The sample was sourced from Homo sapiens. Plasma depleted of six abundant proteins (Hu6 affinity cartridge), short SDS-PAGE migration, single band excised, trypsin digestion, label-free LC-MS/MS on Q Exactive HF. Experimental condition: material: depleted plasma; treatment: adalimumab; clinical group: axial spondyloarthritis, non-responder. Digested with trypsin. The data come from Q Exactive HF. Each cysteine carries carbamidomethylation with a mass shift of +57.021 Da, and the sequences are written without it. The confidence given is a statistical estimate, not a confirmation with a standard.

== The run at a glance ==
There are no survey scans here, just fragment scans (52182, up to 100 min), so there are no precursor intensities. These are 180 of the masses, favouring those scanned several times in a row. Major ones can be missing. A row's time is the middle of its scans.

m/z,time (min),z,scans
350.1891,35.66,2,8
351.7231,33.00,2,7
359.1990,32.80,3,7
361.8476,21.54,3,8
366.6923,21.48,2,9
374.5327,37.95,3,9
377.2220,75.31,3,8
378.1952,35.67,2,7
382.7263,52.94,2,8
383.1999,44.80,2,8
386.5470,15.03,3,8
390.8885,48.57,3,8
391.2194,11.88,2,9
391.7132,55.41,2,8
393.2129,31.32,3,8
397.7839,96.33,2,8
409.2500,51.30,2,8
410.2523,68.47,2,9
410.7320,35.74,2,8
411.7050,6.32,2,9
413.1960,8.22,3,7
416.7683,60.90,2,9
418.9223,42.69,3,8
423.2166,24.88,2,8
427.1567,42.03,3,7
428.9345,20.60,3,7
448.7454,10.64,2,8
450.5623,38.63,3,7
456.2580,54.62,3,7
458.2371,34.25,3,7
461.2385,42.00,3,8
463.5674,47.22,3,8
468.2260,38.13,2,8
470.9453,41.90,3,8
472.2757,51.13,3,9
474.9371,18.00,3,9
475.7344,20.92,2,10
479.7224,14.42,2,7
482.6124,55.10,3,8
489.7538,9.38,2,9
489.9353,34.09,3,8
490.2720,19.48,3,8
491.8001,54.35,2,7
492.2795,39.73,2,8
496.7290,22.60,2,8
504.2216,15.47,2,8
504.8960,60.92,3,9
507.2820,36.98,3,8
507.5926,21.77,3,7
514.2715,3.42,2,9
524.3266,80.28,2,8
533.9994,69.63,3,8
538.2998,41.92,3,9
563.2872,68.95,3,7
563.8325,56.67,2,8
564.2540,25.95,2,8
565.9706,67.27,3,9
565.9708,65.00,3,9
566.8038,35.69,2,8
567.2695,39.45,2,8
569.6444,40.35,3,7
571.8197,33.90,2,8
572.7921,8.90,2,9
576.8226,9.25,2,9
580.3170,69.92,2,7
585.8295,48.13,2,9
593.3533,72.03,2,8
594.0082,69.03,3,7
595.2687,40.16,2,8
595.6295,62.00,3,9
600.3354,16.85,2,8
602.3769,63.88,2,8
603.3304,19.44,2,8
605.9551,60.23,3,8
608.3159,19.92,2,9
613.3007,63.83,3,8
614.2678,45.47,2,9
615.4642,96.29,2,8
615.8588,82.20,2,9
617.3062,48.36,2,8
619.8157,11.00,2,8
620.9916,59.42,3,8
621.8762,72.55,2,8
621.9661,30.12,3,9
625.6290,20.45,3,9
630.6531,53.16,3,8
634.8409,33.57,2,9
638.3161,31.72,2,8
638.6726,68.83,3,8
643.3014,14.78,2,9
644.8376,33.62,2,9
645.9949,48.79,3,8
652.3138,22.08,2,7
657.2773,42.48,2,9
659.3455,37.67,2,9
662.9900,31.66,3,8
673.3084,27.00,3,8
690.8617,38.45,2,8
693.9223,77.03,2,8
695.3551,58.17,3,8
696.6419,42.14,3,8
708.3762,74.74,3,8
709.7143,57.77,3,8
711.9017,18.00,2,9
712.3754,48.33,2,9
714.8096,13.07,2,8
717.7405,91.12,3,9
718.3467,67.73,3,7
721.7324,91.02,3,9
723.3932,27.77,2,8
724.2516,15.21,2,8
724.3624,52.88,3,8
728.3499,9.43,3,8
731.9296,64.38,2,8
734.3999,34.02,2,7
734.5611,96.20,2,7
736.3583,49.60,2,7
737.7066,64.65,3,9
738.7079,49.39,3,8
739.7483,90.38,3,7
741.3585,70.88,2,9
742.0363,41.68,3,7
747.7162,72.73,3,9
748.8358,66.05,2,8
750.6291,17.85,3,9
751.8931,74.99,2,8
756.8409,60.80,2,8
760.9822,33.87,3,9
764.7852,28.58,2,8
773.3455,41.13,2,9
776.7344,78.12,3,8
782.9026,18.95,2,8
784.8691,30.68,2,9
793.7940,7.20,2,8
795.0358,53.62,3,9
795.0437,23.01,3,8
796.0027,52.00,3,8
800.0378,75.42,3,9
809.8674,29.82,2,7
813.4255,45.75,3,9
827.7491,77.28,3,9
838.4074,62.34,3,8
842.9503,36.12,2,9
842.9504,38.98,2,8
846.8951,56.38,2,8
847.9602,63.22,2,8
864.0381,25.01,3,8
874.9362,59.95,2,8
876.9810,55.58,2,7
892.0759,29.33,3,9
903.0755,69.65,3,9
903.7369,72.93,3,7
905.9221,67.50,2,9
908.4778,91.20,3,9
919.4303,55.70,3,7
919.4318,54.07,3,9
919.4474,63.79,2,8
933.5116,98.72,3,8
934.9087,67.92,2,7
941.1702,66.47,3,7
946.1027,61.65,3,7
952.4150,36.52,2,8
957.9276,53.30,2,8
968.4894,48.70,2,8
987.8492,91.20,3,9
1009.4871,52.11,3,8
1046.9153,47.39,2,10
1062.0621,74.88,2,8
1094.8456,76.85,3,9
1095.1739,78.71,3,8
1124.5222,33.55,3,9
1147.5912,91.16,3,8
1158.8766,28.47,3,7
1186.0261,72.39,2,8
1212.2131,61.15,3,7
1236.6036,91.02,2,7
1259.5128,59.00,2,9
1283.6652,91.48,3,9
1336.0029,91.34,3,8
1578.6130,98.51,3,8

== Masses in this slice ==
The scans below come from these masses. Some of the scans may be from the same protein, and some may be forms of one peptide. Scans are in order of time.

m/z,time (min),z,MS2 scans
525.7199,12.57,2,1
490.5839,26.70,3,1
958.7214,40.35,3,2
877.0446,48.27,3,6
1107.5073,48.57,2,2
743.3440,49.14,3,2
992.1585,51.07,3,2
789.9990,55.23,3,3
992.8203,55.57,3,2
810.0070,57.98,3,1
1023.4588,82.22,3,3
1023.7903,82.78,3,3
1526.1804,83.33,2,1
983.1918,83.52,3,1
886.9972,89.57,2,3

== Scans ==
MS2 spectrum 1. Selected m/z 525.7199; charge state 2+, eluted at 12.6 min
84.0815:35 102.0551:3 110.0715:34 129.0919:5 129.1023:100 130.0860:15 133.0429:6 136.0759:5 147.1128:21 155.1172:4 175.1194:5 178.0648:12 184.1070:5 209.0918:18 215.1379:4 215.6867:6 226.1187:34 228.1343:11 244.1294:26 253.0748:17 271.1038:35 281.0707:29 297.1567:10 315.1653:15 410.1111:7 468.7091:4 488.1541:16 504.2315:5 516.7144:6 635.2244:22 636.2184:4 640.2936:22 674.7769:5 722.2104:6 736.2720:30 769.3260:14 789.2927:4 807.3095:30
Marked peaks:
| m/z | ion |
|---|---|
| 84.0815 | K-NH3 immonium |
| 110.0715 | H immonium |
| 133.0429 | C(cam) immonium |
| 226.1187 | b2-H2O |
| 244.1294 | b2 |
| 271.1038 | y2 |
| 297.1567 | b3-H2O |
| 315.1653 | b3 |
| 488.1541 | y4 |
| 516.7144 | prec-H2O++ |
| 635.2244 | y5 |
| 736.2720 | y6 |
| 789.2927 | y7-H2O |
| 807.3095 | y7 |
Shortlist:
1. DKATFGCHD	99%
From: Beta-2-glycoprotein 1 (APOH, P02749)

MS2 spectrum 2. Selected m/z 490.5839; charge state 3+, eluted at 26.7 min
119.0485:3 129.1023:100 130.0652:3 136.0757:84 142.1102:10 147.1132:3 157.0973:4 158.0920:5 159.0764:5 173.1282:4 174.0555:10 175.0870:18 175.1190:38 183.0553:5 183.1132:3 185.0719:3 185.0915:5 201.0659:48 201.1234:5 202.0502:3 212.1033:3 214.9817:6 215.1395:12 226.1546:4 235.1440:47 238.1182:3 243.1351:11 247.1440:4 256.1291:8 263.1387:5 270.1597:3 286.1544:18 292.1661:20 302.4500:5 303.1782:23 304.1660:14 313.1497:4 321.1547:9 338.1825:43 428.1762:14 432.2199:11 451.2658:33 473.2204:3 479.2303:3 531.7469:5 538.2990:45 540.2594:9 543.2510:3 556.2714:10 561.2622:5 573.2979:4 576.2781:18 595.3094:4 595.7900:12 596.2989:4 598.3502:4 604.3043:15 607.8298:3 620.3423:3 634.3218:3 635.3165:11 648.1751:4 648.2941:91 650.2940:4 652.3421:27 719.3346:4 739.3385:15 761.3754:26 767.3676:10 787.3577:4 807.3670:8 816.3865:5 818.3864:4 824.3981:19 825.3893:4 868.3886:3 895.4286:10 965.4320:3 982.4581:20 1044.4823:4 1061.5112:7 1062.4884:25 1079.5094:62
Marked peaks:
| m/z | ion |
|---|---|
| 136.0757 | Y immonium |
| 157.0973 | int. PS-CO |
| 158.0920 | y1-NH3 |
| 159.0764 | int. SA |
| 173.1282 | int. SL-CO |
| 175.1190 | y1 |
| 183.1132 | int. SL-H2O |
| 185.0915 | int. PS |
| 201.1234 | int. SL |
| 226.1546 | int. KP |
| 235.1440 | a2 |
| 238.1182 | int. PSA-H2O |
| 256.1291 | int. PSA |
| 263.1387 | b2 |
| 292.1661 | int. YK |
| 313.1497 | int. PSAG |
| 321.1547 | y2-NH3 |
| 338.1825 | y2 |
| 428.1762 | int. PSAGN(deam) |
| 451.2658 | y3 |
| 531.7469 | y10-NH3++ |
| 538.2990 | y4 |
| 540.2594 | y10++ |
| 595.7900 | y11-NH3++ |
| 604.3043 | y11++ |
| 635.3165 | y5-NH3 |
| 652.3421 | y5 |
| 767.3676 | y6 |
| 807.3670 | y7-NH3 |
| 895.4286 | y8 |
| 965.4320 | y9-NH3 |
| 982.4581 | y9 |
| 1062.4884 | y10-NH3 |
| 1079.5094 | y10 |
Shortlist:
1. VYKPSAGN(deam)NSLYR	98%
From: Beta-2-glycoprotein 1 (APOH, P02749)

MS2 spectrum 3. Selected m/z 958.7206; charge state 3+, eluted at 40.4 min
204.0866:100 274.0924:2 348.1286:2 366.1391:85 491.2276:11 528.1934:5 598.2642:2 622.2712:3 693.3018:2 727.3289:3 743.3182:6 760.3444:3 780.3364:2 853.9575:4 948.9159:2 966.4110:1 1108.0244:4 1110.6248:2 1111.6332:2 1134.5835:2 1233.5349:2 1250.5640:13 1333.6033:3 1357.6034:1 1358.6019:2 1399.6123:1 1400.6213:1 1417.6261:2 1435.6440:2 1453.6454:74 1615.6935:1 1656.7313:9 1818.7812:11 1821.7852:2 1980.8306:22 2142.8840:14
Marked peaks:
| m/z | ion |
|---|---|
| 204.0866 | ox HexNAc |
| 366.1391 | ox HexHexNAc |
| 491.2276 | y4 |
| 528.1934 | ox Hex2HexNAc |
| 622.2712 | y5 |
| 693.3018 | y6 |
| 727.3289 | Y1++ |
| 743.3182 | b7-NH3 |
| 760.3444 | b7 |
| 780.3364 | y7 |
| 966.4110 | y8 |
| 1250.5640 | Y0 |
| 1453.6454 | Y1 |
| 1656.7313 | Y2 |
| 1818.7812 | Y3 |
| 1980.8306 | Y4 |
| 2142.8840 | Y5 |
Shortlist:
1. LGN(HexNAc4Hex5)WSAMPSCK at M+1	90%
From: Beta-2-glycoprotein 1 (APOH, P02749)

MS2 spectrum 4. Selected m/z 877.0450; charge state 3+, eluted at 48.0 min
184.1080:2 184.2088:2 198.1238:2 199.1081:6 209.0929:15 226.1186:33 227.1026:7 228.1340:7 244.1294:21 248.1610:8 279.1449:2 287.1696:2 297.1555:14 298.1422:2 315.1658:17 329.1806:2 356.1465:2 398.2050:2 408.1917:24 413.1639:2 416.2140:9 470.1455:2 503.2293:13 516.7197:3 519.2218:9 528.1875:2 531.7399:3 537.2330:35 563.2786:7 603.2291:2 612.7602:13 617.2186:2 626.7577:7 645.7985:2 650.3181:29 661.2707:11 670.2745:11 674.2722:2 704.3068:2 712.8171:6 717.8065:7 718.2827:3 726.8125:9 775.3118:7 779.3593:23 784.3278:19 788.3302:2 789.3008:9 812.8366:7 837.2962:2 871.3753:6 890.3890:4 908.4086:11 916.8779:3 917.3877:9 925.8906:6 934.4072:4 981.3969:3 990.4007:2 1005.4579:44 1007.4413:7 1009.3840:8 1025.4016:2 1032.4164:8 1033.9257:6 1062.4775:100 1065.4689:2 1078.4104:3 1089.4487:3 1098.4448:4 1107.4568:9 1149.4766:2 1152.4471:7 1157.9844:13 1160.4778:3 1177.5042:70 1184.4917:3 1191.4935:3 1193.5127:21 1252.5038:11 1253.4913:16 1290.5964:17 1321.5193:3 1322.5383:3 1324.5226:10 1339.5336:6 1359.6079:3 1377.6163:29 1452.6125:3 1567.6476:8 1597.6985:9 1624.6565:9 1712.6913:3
Marked peaks:
| m/z | ion |
|---|---|
| 226.1186 | b2-H2O |
| 227.1026 | b2-NH3 |
| 244.1294 | b2 |
| 248.1610 | y2 |
| 287.1696 | a3 |
| 297.1555 | b3-H2O |
| 298.1422 | b3-NH3 |
| 315.1658 | b3 |
| 356.1465 | int. PEE |
| 398.2050 | b4-H2O |
| 408.1917 | y3 |
| 413.1639 | int. GPEE |
| 416.2140 | b4 |
| 470.1455 | int. GCHD |
| 503.2293 | y8++ |
| 516.7197 | b9++ |
| 519.2218 | y4-H2O |
| 531.7399 | y9++ |
| 537.2330 | y4 |
| 563.2786 | b5 |
| 626.7577 | b11++ |
| 645.7985 | y11++ |
| 650.3181 | y5 |
| 661.2707 | b12-H2O++ |
| 670.2745 | b12++ |
| 717.8065 | b13-H2O++ |
| 726.8125 | b13++ |
| 775.3118 | b14-H2O++ |
| 779.3593 | y6 |
| 784.3278 | b14++ |
| 812.8366 | b15++ |
| 871.3753 | prec-NH3+++ |
| 890.3890 | y7-H2O |
| 908.4086 | y7 |
| 916.8779 | b17-H2O++ |
| 917.3877 | b8 |
| 925.8906 | b17++ |
| 981.3969 | b18-H2O++ |
| 990.4007 | b18++ |
| 1005.4579 | y8 |
| 1025.4016 | y18-NH3++ |
| 1032.4164 | b9 |
| 1033.9257 | y18++ |
| 1062.4775 | y9 |
| 1089.4487 | b10 |
| 1098.4448 | y19-H2O++ |
| 1107.4568 | y19++ |
| 1149.4766 | y20-NH3++ |
| 1157.9844 | y20++ |
| 1160.4778 | y10-NH3 |
| 1177.5042 | y10 |
| 1184.4917 | y21-H2O++ |
| 1191.4935 | b21++ |
| 1193.5127 | y21++ |
| 1252.5038 | b11 |
| 1290.5964 | y11 |
| 1321.5193 | b12-H2O |
| 1339.5336 | b12 |
| 1359.6079 | y12-H2O |
| 1377.6163 | y12 |
| 1452.6125 | b13 |
| 1567.6476 | b14 |
| 1597.6985 | y14 |
| 1624.6565 | b15 |
Shortlist:
1. DKATFGCHDGYSLDGPEEIECTK	99%
From: Beta-2-glycoprotein 1 (APOH, P02749)

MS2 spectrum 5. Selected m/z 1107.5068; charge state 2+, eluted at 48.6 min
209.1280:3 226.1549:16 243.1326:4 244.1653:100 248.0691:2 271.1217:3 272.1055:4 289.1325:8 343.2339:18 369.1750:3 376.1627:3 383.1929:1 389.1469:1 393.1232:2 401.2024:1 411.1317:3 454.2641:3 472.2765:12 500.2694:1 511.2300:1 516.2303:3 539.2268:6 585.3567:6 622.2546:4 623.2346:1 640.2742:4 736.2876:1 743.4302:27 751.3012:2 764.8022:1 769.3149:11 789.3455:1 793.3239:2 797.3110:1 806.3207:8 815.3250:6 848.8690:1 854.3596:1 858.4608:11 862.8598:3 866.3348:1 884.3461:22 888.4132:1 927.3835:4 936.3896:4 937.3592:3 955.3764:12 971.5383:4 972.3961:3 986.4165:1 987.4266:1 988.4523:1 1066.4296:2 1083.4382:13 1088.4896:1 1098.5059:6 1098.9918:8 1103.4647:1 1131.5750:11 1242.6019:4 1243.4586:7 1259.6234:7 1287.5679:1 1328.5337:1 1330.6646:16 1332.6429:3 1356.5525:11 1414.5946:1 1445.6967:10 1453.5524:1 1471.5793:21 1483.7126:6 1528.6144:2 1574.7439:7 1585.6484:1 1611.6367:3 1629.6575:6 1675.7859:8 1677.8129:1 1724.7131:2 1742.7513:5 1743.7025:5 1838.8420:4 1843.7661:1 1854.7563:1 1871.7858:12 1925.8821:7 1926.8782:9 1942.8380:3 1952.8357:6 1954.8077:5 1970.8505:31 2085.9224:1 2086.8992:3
Marked peaks:
| m/z | ion |
|---|---|
| 226.1549 | y2-H2O |
| 243.1326 | int. IE |
| 244.1653 | y2 |
| 248.0691 | int. CS |
| 271.1217 | b2-H2O |
| 272.1055 | b2-NH3 |
| 289.1325 | b2 |
| 343.2339 | y3 |
| 376.1627 | b3 |
| 389.1469 | int. CID |
| 393.1232 | int. CSY-H2O |
| 401.2024 | int. GTIE |
| 411.1317 | int. CSY |
| 454.2641 | y4-H2O |
| 472.2765 | y4 |
| 511.2300 | a4 |
| 539.2268 | b4 |
| 585.3567 | y5 |
| 622.2546 | b5-H2O |
| 640.2742 | b5 |
| 736.2876 | b12++ |
| 743.4302 | y7 |
| 751.3012 | b6-H2O |
| 764.8022 | b13++ |
| 769.3149 | b6 |
| 806.3207 | b14-H2O++ |
| 815.3250 | b14++ |
| 858.4608 | y8 |
| 862.8598 | b15-H2O++ |
| 866.3348 | b7-H2O |
| 884.3461 | b7 |
| 927.3835 | b16-H2O++ |
| 936.3896 | b16++ |
| 937.3592 | b8-H2O |
| 955.3764 | b8 |
| 971.5383 | y9 |
| 1066.4296 | b9-NH3 |
| 1083.4382 | b9 |
| 1098.5059 | prec-H2O++ |
| 1098.9918 | prec-NH3++ |
| 1131.5750 | y10 |
| 1242.6019 | y11-NH3 |
| 1243.4586 | b10 |
| 1259.6234 | y11 |
| 1330.6646 | y12 |
| 1356.5525 | b11 |
| 1445.6967 | y13 |
| 1453.5524 | b12-H2O |
| 1471.5793 | b12 |
| 1528.6144 | b13 |
| 1574.7439 | y14 |
| 1611.6367 | b14-H2O |
| 1629.6575 | b14 |
| 1675.7859 | y15 |
| 1724.7131 | b15-H2O |
| 1742.7513 | b15 |
| 1838.8420 | y16 |
| 1854.7563 | b16-NH3 |
| 1871.7858 | b16 |
| 1925.8821 | y17 |
| 1926.8782 | y17 iso1 |
| 1942.8380 | a17 |
| 1952.8357 | b17-H2O |
| 1970.8505 | b17 |
| 2085.9224 | y18 |
Shortlist:
1. KCSYTEDAQCIDGTIEVPK	99%
From: Beta-2-glycoprotein 1 (APOH, P02749)

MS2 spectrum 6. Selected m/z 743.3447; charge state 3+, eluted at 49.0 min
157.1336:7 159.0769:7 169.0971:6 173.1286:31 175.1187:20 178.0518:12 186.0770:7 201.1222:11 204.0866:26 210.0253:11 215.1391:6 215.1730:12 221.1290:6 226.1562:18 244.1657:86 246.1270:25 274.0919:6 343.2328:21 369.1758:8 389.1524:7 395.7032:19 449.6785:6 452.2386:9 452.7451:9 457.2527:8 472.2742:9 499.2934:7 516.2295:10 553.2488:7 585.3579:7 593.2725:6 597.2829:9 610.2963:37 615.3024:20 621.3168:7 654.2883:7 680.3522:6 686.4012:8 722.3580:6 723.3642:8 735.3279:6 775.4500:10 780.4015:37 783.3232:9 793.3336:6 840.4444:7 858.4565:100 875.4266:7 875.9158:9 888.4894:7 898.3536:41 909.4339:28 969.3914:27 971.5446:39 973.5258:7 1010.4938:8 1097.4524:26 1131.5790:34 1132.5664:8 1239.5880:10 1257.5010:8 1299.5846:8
Compared with scan 5, the neutral mass is about 14.01 Da heavier. Recurring here: scan 5's y2, y3, y4, y5, y8, y9 and y10. Moved by the same mass: scan 5's b4 to 553.2488, b5 to 654.2883, b6 to 783.3232, b7 to 898.3536, b8 to 969.3914.
Marked peaks:
| m/z | ion |
|---|---|
| 159.0769 | int. GT |
| 215.1391 | int. TI |
| 226.1562 | y2-H2O |
| 244.1657 | y2 |
| 343.2328 | y3 |
| 449.6785 | b7++ |
| 472.2742 | y4 |
| 553.2488 | b4 |
| 585.3579 | y5 |
| 621.3168 | y11-H2O++ |
| 654.2883 | b5 |
| 686.4012 | y6 |
| 723.3642 | y13++ |
| 783.3232 | b6 |
| 840.4444 | y8-H2O |
| 858.4565 | y8 |
| 898.3536 | b7 |
| 969.3914 | b8 |
| 971.5446 | y9 |
| 1097.4524 | b9 |
| 1131.5790 | y10 |
| 1257.5010 | b10 |
Shortlist:
1. K(me)CSYTEDAQCIDGTIEVPK	75%
2. KCSYTE(me)DAQCIDGTIEVPK	5%
From: Beta-2-glycoprotein 1 (APOH, P02749), if the peptide is right

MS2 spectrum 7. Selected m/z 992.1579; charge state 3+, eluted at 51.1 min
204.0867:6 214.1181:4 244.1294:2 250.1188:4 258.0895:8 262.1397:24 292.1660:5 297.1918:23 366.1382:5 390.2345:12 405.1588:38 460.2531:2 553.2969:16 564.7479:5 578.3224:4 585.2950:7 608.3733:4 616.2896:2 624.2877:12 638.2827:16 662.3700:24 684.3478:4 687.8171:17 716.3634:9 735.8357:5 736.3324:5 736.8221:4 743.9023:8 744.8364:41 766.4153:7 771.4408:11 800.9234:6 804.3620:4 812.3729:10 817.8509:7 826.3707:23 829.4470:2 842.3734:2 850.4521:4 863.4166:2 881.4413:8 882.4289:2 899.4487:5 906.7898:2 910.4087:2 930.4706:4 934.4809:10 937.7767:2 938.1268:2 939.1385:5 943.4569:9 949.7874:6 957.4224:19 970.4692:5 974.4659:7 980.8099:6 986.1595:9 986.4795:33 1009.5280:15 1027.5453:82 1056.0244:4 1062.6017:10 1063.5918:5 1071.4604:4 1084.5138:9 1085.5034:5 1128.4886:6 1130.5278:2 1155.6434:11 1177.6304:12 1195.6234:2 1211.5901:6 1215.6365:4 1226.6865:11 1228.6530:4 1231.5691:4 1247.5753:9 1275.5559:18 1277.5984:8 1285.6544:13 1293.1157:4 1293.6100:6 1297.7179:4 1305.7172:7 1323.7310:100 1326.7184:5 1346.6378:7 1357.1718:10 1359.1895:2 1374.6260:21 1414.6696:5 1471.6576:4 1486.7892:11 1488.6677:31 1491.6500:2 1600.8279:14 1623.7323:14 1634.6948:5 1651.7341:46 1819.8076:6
Marked peaks:
| m/z | ion |
|---|---|
| 214.1181 | int. VN |
| 244.1294 | y2-H2O |
| 258.0895 | b2 |
| 262.1397 | y2 |
| 292.1660 | int. YK |
| 297.1918 | int. PAK |
| 390.2345 | y3 |
| 405.1588 | b3 |
| 460.2531 | int. YPAK |
| 553.2969 | y4 |
| 564.7479 | b10++ |
| 578.3224 | y9++ |
| 608.3733 | int. PAKPTL |
| 638.2827 | b11++ |
| 662.3700 | y11++ |
| 687.8171 | b12++ |
| 716.3634 | y5 |
| 735.8357 | b13-H2O++ |
| 736.3324 | b13-NH3++ |
| 743.9023 | y12++ |
| 744.8364 | b13++ |
| 766.4153 | int. PTLYYK |
| 800.9234 | y13++ |
| 817.8509 | b14-NH3++ |
| 826.3707 | b14++ |
| 829.4470 | y6 |
| 850.4521 | y14++ |
| 910.4087 | b16++ |
| 957.4224 | b8 |
| 974.4659 | b17++ |
| 986.1595 | prec-H2O+++ |
| 986.4795 | prec-NH3+++ |
| 1009.5280 | y17++ |
| 1027.5453 | y8 |
| 1071.4604 | b9 |
| 1128.4886 | b10 |
| 1155.6434 | y9 |
| 1211.5901 | b21++ |
| 1226.6865 | y10 |
| 1275.5559 | b11 |
| 1285.6544 | y22++ |
| 1293.1157 | b22++ |
| 1293.6100 | b22++ iso1 |
| 1305.7172 | y11-H2O |
| 1323.7310 | y11 |
| 1346.6378 | a12 |
| 1357.1718 | b23++ |
| 1359.1895 | y23++ |
| 1374.6260 | b12 |
| 1414.6696 | b24++ |
| 1471.6576 | b13-NH3 |
| 1486.7892 | y12 |
| 1488.6677 | b13 |
| 1600.8279 | y13 |
| 1623.7323 | a14 |
| 1634.6948 | b14-NH3 |
| 1651.7341 | b14 |
| 1819.8076 | b16 |
Shortlist:
1. CPFPSRPDNGFVNYPAKPTLYYKDK	95%
From: Beta-2-glycoprotein 1 (APOH, P02749)

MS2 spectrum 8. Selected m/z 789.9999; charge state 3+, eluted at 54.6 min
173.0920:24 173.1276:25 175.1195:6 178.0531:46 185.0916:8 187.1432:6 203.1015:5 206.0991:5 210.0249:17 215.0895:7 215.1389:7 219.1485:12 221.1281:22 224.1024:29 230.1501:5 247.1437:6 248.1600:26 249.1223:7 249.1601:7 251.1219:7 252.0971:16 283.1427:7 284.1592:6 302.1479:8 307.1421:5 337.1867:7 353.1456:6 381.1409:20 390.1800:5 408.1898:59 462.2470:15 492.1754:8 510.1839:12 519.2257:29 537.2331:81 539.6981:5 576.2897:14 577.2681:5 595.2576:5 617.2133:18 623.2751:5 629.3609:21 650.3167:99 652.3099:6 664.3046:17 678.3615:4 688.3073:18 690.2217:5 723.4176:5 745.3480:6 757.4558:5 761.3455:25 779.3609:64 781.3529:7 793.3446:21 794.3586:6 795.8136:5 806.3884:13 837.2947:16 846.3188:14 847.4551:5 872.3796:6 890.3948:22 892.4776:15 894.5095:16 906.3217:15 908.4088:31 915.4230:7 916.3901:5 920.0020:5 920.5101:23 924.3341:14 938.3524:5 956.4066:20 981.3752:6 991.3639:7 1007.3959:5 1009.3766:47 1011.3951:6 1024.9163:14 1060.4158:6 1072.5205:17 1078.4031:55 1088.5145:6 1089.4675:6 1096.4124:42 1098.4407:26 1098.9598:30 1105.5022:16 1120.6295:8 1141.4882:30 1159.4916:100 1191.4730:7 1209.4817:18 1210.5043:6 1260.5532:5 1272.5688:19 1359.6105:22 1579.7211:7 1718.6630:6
Relative to scan 4, this peptide measures about 261.14 Da lighter. The peaks in common include that scan's y2, y3, y4 and y5.
Marked peaks:
| m/z | ion |
|---|---|
| 173.0920 | b2 |
| 221.1281 | int. TF-CO |
| 230.1501 | y2-H2O |
| 248.1600 | y2 |
| 249.1223 | int. TF |
| 302.1479 | b3-H2O |
| 390.1800 | y3-H2O |
| 408.1898 | y3 |
| 519.2257 | y4-H2O |
| 537.2331 | y4 |
| 539.6981 | b10-H2O++ |
| 650.3167 | y5 |
| 761.3455 | y6 |
| 781.3529 | y14-H2O++ |
| 846.3188 | b8 |
| 872.3796 | y7-H2O |
| 890.3948 | y7 |
| 916.3901 | b17++ |
| 991.3639 | b9-H2O |
| 1009.3766 | b9 |
| 1024.9163 | y18++ |
| 1078.4031 | b10-H2O |
| 1096.4124 | b10 |
| 1098.4407 | y19++ |
| 1141.4882 | y10-H2O |
| 1159.4916 | y10 |
| 1191.4730 | b11-H2O |
| 1209.4817 | b11 |
| 1272.5688 | y11 |
| 1359.6105 | y12 |
| 1718.6630 | b16 |
Shortlist:
1. ATFGCHDGYSLDGPEE(-h2o)IECTK	60%
2. ATFGCHDGYSLDGPE(-h2o)EIECTK	20%
3. ATFGCHDGYSLD(-h2o)GPEEIECTK	10%
From: Beta-2-glycoprotein 1 (APOH, P02749)

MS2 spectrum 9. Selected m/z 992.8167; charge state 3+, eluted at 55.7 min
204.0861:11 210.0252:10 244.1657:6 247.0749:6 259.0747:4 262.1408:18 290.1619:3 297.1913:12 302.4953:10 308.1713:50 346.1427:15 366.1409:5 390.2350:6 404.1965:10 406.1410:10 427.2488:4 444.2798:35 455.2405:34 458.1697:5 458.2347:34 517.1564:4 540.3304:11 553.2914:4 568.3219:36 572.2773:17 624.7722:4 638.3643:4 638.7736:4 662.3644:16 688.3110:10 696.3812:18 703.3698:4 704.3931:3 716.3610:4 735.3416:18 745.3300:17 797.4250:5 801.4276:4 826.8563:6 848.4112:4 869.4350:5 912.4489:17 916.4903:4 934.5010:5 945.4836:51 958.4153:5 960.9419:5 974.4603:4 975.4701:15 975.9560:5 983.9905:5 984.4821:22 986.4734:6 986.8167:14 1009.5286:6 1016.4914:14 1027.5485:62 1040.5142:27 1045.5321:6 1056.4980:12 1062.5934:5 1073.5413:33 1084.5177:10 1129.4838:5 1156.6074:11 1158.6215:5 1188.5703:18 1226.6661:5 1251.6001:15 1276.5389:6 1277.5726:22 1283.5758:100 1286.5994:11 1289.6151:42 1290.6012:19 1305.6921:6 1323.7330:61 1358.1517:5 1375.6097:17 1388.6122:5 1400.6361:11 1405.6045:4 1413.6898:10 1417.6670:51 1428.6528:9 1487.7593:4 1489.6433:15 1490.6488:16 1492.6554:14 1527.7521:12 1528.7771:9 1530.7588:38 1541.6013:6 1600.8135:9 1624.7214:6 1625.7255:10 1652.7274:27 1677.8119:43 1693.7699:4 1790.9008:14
Marked peaks:
| m/z | ion |
|---|---|
| 262.1408 | y2 |
| 297.1913 | int. PAK |
| 390.2350 | y3 |
| 553.2914 | y4 |
| 638.7736 | b11++ |
| 662.3644 | y11++ |
| 688.3110 | b12++ |
| 716.3610 | y5 |
| 745.3300 | b13++ |
| 826.8563 | b14++ |
| 986.4734 | prec-H2O+++ |
| 986.8167 | prec-NH3+++ |
| 1009.5286 | y8-H2O |
| 1027.5485 | y8 |
| 1129.4838 | b10 |
| 1226.6661 | y10 |
| 1276.5389 | b11 |
| 1323.7330 | y11 |
| 1375.6097 | b12 |
| 1489.6433 | b13 |
| 1490.6488 | b13 iso1 |
| 1600.8135 | y13 |
| 1624.7214 | a14 |
| 1625.7255 | a14 iso1 |
| 1652.7274 | b14 |
Shortlist:
1. CPFPSRPDN(deam)GFVNYPAKPTLYYKDK at M+1	85%
From: Beta-2-glycoprotein 1 (APOH, P02749)

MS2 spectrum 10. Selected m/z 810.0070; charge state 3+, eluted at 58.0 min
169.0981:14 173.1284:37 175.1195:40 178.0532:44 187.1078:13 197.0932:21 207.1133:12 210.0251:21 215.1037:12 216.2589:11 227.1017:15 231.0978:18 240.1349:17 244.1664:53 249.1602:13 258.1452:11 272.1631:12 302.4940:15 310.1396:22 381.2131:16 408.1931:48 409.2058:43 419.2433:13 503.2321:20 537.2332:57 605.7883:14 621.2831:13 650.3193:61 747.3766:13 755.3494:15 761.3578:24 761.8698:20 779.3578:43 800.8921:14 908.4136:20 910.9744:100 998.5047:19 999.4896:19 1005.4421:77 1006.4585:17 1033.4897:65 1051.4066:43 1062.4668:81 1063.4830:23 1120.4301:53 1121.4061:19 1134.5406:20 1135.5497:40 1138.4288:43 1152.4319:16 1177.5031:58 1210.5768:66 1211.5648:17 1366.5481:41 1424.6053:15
Against scan 4, this peptide measures about 201.11 Da lighter. Shared peaks include scan 4's y4, y5, y6, y7, y8, y8++, y9 and y10. Shifted by that mass: that scan's b4 to 215.1037 (b2 here), b11 to 1051.4066 (b9 here), b12 to 1138.4288 (b10 here), b14 to 1366.5481 (b12 here).
Marked peaks:
| m/z | ion |
|---|---|
| 187.1078 | a2 |
| 197.0932 | b2-H2O |
| 215.1037 | b2 |
| 227.1017 | int. PE |
| 408.1931 | y3 |
| 503.2321 | y8++ |
| 537.2332 | y4 |
| 650.3193 | y5 |
| 761.3578 | y6-H2O |
| 779.3578 | y6 |
| 908.4136 | y7 |
| 1005.4421 | y8 |
| 1051.4066 | b9 |
| 1062.4668 | y9 |
| 1120.4301 | b10-H2O |
| 1138.4288 | b10 |
| 1177.5031 | y10 |
| 1366.5481 | b12 |
Shortlist:
1. (ac)-ATFGCHDGYSLDGPEEIECTK	70%
From: Beta-2-glycoprotein 1 (APOH, P02749), if the peptide is right

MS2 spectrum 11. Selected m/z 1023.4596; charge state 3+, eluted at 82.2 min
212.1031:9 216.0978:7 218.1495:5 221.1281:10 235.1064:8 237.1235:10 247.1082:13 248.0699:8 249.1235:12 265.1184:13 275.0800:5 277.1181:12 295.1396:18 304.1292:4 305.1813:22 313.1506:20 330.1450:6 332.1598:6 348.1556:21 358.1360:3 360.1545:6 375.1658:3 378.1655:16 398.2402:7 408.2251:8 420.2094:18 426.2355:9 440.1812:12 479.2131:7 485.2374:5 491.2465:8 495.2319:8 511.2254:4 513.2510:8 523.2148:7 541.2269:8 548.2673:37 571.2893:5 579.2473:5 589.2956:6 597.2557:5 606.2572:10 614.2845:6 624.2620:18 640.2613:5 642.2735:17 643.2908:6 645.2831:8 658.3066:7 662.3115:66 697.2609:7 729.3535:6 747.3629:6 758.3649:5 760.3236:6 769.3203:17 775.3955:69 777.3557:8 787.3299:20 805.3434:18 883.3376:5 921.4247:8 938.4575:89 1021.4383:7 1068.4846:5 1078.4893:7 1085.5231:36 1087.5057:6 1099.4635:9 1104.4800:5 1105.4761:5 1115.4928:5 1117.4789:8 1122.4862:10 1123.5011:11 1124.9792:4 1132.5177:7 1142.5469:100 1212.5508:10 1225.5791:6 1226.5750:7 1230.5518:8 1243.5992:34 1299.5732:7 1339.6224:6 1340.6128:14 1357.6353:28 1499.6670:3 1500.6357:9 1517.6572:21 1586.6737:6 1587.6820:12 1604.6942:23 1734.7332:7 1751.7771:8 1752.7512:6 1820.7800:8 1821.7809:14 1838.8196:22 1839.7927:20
Marked peaks:
| m/z | ion |
|---|---|
| 212.1031 | int. PN |
| 216.0978 | int. NT |
| 218.1495 | y2 |
| 221.1281 | int. TF-CO |
| 235.1064 | int. SF |
| 237.1235 | a2 |
| 247.1082 | b2-H2O |
| 248.0699 | int. SC |
| 249.1235 | int. TF |
| 265.1184 | b2 |
| 275.0800 | int. CN |
| 277.1181 | int. FE |
| 295.1396 | int. PNT-H2O |
| 305.1813 | y3 |
| 313.1506 | int. PNT |
| 348.1556 | b3-H2O |
| 358.1360 | int. NGAD |
| 360.1545 | int. TFE-H2O |
| 375.1658 | int. YPN |
| 378.1655 | int. TFE |
| 420.2094 | y4 |
| 426.2355 | int. PNTI |
| 440.1812 | int. FEY |
| 479.2131 | int. TTFE |
| 491.2465 | y5 |
| 541.2269 | int. TFEY |
| 548.2673 | y6 |
| 614.2845 | a5 |
| 624.2620 | b5-H2O |
| 642.2735 | b5 |
| 645.2831 | y7-NH3 |
| 662.3115 | y7 |
| 758.3649 | y8-NH3 |
| 775.3955 | y8 |
| 787.3299 | b6-H2O |
| 805.3434 | b6 |
| 921.4247 | y9-NH3 |
| 938.4575 | y9 |
| 1085.5231 | y10 |
| 1099.4635 | b9-H2O |
| 1117.4789 | b9 |
| 1123.5011 | y21-H2O++ |
| 1132.5177 | y21++ |
| 1142.5469 | y11 |
| 1212.5508 | b10-H2O |
| 1225.5791 | y12-H2O |
| 1226.5750 | y12-NH3 |
| 1230.5518 | b10 |
| 1243.5992 | y12 |
| 1299.5732 | b11-H2O |
| 1339.6224 | y13-H2O |
| 1340.6128 | y13-NH3 |
| 1357.6353 | y13 |
| 1499.6670 | y14-H2O |
| 1500.6357 | y14-NH3 |
| 1517.6572 | y14 |
| 1586.6737 | y15-H2O |
| 1587.6820 | y15-NH3 |
| 1604.6942 | y15 |
| 1734.7332 | y16-NH3 |
| 1751.7771 | y16 |
| 1820.7800 | y17-H2O |
| 1821.7809 | y17-NH3 |
| 1838.8196 | y17 |
Shortlist:
1. YTTFEYPNTISFSCNTGFYLNGADSAK	99%
From: Beta-2-glycoprotein 1 (APOH, P02749)

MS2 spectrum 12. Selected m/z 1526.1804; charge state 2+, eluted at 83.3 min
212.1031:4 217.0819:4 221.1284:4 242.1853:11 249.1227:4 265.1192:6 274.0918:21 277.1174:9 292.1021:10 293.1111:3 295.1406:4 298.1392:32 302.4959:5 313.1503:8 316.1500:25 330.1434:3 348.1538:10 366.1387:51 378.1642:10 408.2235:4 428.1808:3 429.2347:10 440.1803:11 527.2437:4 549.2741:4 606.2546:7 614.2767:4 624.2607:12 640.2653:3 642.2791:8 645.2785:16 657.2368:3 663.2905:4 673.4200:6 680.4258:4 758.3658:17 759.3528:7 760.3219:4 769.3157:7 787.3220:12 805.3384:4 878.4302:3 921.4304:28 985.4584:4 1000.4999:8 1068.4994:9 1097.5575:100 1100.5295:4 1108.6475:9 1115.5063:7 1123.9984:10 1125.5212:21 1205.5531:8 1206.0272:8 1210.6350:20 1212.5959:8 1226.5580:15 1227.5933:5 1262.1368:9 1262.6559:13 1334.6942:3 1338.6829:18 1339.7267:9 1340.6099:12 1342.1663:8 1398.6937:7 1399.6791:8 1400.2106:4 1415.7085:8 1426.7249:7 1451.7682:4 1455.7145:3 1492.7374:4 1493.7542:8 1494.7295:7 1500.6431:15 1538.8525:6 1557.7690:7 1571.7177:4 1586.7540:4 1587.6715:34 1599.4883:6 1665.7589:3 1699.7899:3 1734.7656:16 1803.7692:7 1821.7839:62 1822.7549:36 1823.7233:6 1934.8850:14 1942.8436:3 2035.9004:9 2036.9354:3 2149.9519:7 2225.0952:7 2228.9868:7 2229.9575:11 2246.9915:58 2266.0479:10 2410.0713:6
Relative to scan 11, this peptide measures about 17.01 Da lighter. Recurring here: scan 11's b2, b5 and b6. Shifted by that mass: scan 11's y9 to 921.4304, y10 to 1068.4994, y11 to 1125.5212, y13 to 1340.6099, y14 to 1500.6431.
Marked peaks:
| m/z | ion |
|---|---|
| 265.1192 | b2 |
| 295.1406 | int. PNT-H2O |
| 313.1503 | int. PNT |
| 348.1538 | b3-H2O |
| 378.1642 | int. TFE |
| 440.1803 | int. FEY |
| 624.2607 | b5-H2O |
| 642.2791 | b5 |
| 645.2785 | y7 |
| 758.3658 | y8 |
| 787.3220 | b6-H2O |
| 805.3384 | b6 |
| 921.4304 | y9 |
| 1068.4994 | y10 |
| 1115.5063 | y21-NH3++ |
| 1123.9984 | y21++ |
| 1125.5212 | y11 |
| 1205.5531 | y22++ |
| 1226.5580 | y12 |
| 1340.6099 | y13 |
| 1500.6431 | y14 |
| 1587.6715 | y15 |
| 1734.7656 | y16 |
| 1803.7692 | y17-H2O |
| 1821.7839 | y17 |
| 1934.8850 | y18 |
| 2035.9004 | y19 |
| 2149.9519 | y20 |
| 2228.9868 | y21-H2O |
| 2229.9575 | y21-NH3 |
| 2246.9915 | y21 |
| 2410.0713 | y22 |
Shortlist:
1. YTTFEYPNTISFSCNTGFYLN(-nh3)GADSAK	70%
From: Beta-2-glycoprotein 1 (APOH, P02749), if the peptide is right

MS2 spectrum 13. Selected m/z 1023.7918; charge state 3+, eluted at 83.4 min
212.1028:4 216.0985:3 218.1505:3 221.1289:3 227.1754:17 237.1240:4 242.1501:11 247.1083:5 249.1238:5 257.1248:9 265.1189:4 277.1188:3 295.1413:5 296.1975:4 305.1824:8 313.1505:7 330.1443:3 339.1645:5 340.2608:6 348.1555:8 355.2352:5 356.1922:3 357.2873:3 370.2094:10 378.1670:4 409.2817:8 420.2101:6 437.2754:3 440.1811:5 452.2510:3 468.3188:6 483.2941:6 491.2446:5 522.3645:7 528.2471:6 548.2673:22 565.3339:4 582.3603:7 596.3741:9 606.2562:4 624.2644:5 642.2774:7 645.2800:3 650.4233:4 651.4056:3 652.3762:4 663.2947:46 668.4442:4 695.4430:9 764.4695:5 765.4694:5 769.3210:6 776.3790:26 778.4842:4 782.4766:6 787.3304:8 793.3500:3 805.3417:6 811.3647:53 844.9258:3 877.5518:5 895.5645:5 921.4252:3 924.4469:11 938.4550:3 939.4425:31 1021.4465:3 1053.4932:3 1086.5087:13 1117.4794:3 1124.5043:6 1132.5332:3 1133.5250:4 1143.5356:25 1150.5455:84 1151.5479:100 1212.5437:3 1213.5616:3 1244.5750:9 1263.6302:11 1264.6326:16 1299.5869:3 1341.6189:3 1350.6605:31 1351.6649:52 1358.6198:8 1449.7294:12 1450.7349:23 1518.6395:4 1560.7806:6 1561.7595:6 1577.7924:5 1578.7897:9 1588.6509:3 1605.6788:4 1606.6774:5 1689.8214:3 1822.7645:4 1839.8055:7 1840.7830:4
Against scan 11, the neutral mass is about 1.00 Da heavier. Shared peaks include that scan's b5, b6, b9, y2, y3, y4, y5 and y6. Shifted by that mass: scan 11's y7 to 663.2947, y8 to 776.3790, y9 to 939.4425, y10 to 1086.5087, y11 to 1143.5356.
Marked peaks:
| m/z | ion |
|---|---|
| 218.1505 | y2 |
| 237.1240 | a2 |
| 247.1083 | b2-H2O |
| 265.1189 | b2 |
| 295.1413 | int. PNT-H2O |
| 305.1824 | y3 |
| 313.1505 | int. PNT |
| 348.1555 | b3-H2O |
| 378.1670 | int. TFE |
| 420.2101 | y4 |
| 440.1811 | int. FEY |
| 491.2446 | y5 |
| 548.2673 | y6 |
| 624.2644 | b5-H2O |
| 642.2774 | b5 |
| 645.2800 | y7-H2O |
| 663.2947 | y7 |
| 776.3790 | y8 |
| 787.3304 | b6-H2O |
| 805.3417 | b6 |
| 921.4252 | y9-H2O |
| 939.4425 | y9 |
| 1086.5087 | y10 |
| 1117.4794 | b9 |
| 1124.5043 | y21-NH3++ |
| 1143.5356 | y11 |
| 1212.5437 | b10-H2O |
| 1244.5750 | y12 |
| 1299.5869 | b11-H2O |
| 1358.6198 | y13 |
| 1518.6395 | y14 |
| 1588.6509 | y15-NH3 |
| 1605.6788 | y15 |
| 1606.6774 | y15 iso1 |
| 1822.7645 | y17-NH3 |
| 1839.8055 | y17 |
Shortlist:
1. YTTFEYPNTISFSCNTGFYLN(deam)GADSAK	99%
From: Beta-2-glycoprotein 1 (APOH, P02749)

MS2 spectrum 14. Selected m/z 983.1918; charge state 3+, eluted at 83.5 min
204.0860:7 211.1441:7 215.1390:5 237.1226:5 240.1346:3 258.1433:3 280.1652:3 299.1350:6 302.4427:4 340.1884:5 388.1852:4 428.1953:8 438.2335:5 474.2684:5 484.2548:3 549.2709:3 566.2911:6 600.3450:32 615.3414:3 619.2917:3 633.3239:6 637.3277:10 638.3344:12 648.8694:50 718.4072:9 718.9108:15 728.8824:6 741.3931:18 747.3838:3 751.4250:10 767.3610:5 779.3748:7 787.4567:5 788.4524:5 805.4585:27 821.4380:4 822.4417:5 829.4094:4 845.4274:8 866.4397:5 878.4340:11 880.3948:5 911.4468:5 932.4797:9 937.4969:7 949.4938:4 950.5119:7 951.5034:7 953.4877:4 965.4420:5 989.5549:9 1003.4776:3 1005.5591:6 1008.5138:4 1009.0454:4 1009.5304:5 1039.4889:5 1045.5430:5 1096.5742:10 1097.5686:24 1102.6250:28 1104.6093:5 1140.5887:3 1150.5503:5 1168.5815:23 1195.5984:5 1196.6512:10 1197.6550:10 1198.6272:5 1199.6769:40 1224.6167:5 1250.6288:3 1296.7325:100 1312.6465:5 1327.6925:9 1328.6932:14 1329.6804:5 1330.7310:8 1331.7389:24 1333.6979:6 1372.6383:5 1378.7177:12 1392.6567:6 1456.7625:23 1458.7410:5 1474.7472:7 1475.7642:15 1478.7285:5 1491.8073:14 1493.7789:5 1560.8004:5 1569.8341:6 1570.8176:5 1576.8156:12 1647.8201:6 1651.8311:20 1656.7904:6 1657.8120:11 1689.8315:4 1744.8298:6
Marked peaks:
| m/z | ion |
|---|---|
| 211.1441 | int. LP |
| 215.1390 | int. TL |
| 340.1884 | int. PEL |
| 428.1953 | int. PVCA |
| 484.2548 | int. PIIC |
| 549.2709 | b9++ |
| 600.3450 | y11++ |
| 633.3239 | b11++ |
| 638.3344 | int. PVCAPI |
| 648.8694 | y12++ |
| 728.8824 | y13++ |
| 741.3931 | b6 |
| 787.4567 | y7-H2O |
| 805.4585 | y7 |
| 866.4397 | b15-NH3++ |
| 1005.5591 | y9 |
| 1102.6250 | y10 |
| 1140.5887 | a10 |
| 1168.5815 | b10 |
| 1199.6769 | y11 |
| 1296.7325 | y12 |
| 1378.7177 | b12 |
| 1456.7625 | y13 |
| 1491.8073 | b13 |
| 1569.8341 | y14 |
| 1651.8311 | b14 |
Shortlist:
1. KWSPELPVCAPIICPPPSIPTFATLR	90%
From: Beta-2-glycoprotein 1 (APOH, P02749)

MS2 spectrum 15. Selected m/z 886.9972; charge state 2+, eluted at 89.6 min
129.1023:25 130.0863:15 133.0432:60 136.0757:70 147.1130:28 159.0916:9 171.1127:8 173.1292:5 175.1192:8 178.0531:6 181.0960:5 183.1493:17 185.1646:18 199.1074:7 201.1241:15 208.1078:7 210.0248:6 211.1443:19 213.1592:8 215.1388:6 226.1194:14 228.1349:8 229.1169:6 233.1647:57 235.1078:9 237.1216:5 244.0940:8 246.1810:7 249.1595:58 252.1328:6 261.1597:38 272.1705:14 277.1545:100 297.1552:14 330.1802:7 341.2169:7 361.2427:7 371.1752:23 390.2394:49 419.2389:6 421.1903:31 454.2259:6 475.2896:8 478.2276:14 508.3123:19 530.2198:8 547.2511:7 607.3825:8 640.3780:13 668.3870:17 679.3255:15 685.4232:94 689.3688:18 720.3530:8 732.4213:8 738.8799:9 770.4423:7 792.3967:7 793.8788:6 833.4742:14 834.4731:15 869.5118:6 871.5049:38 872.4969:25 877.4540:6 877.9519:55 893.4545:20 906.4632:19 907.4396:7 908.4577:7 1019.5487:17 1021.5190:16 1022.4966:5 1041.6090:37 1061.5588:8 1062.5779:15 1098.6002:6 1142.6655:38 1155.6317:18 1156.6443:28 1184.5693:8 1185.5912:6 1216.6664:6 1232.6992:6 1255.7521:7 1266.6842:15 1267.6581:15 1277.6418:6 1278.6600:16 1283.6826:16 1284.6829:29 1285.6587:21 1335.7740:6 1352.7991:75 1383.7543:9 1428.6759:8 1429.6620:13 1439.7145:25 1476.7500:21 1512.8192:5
Marked peaks:
| m/z | ion |
|---|---|
| 129.1023 | y1-H2O |
| 130.0863 | y1-NH3 |
| 133.0432 | C(cam) immonium |
| 147.1130 | y1 |
| 159.0916 | W immonium |
| 233.1647 | a2 |
| 261.1597 | b2 |
| 361.2427 | y3 |
| 371.1752 | int. ICP |
| 421.1903 | b3 |
| 475.2896 | y4 |
| 668.3870 | y6-NH3 |
| 685.4232 | y6 |
| 871.5049 | y7 |
| 1041.6090 | y9 |
| 1142.6655 | y10 |
| 1185.5912 | b10 |
| 1255.7521 | y11 |
| 1335.7740 | y12-NH3 |
| 1352.7991 | y12 |
| 1512.8192 | y13 |
Shortlist:
1. FICPLTGLWPINTLK	90%
From: Beta-2-glycoprotein 1 (APOH, P02749)

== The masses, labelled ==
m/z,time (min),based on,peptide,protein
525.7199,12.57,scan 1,DKATFGCHD,APOH
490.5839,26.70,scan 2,VYKPSAGN(deam)NSLYR,APOH
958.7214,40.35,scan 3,LGN(HexNAc4Hex5)WSAMPSCK at M+1,APOH
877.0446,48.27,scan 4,DKATFGCHDGYSLDGPEEIECTK,APOH
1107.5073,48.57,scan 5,KCSYTEDAQCIDGTIEVPK,APOH
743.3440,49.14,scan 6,K(me)CSYTEDAQCIDGTIEVPK (uncertain),"APOH, if the peptide is right"
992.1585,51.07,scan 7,CPFPSRPDNGFVNYPAKPTLYYKDK,APOH
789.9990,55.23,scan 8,ATFGCHDGYSLDGPEE(-h2o)IECTK (site uncertain),APOH
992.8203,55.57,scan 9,CPFPSRPDN(deam)GFVNYPAKPTLYYKDK at M+1,APOH
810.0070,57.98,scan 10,(ac)-ATFGCHDGYSLDGPEEIECTK (uncertain),"APOH, if the peptide is right"
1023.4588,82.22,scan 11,YTTFEYPNTISFSCNTGFYLNGADSAK,APOH
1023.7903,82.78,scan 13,YTTFEYPNTISFSCNTGFYLN(deam)GADSAK,APOH
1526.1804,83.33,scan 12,YTTFEYPNTISFSCNTGFYLN(-nh3)GADSAK (uncertain),"APOH, if the peptide is right"
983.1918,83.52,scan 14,KWSPELPVCAPIICPPPSIPTFATLR,APOH
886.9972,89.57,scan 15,FICPLTGLWPINTLK,APOH

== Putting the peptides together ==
- Scans 1, 2, 3, 4, 5, 7, 8, 9, 11, 13, 14 and 15: 10 peptides of Beta-2-glycoprotein 1 (APOH, P02749). These scans cover residues 64-78, 97-123, 129-167, 205-261 and 306-324 of its 345 residues. Scans 6, 10 and 12 may belong here too.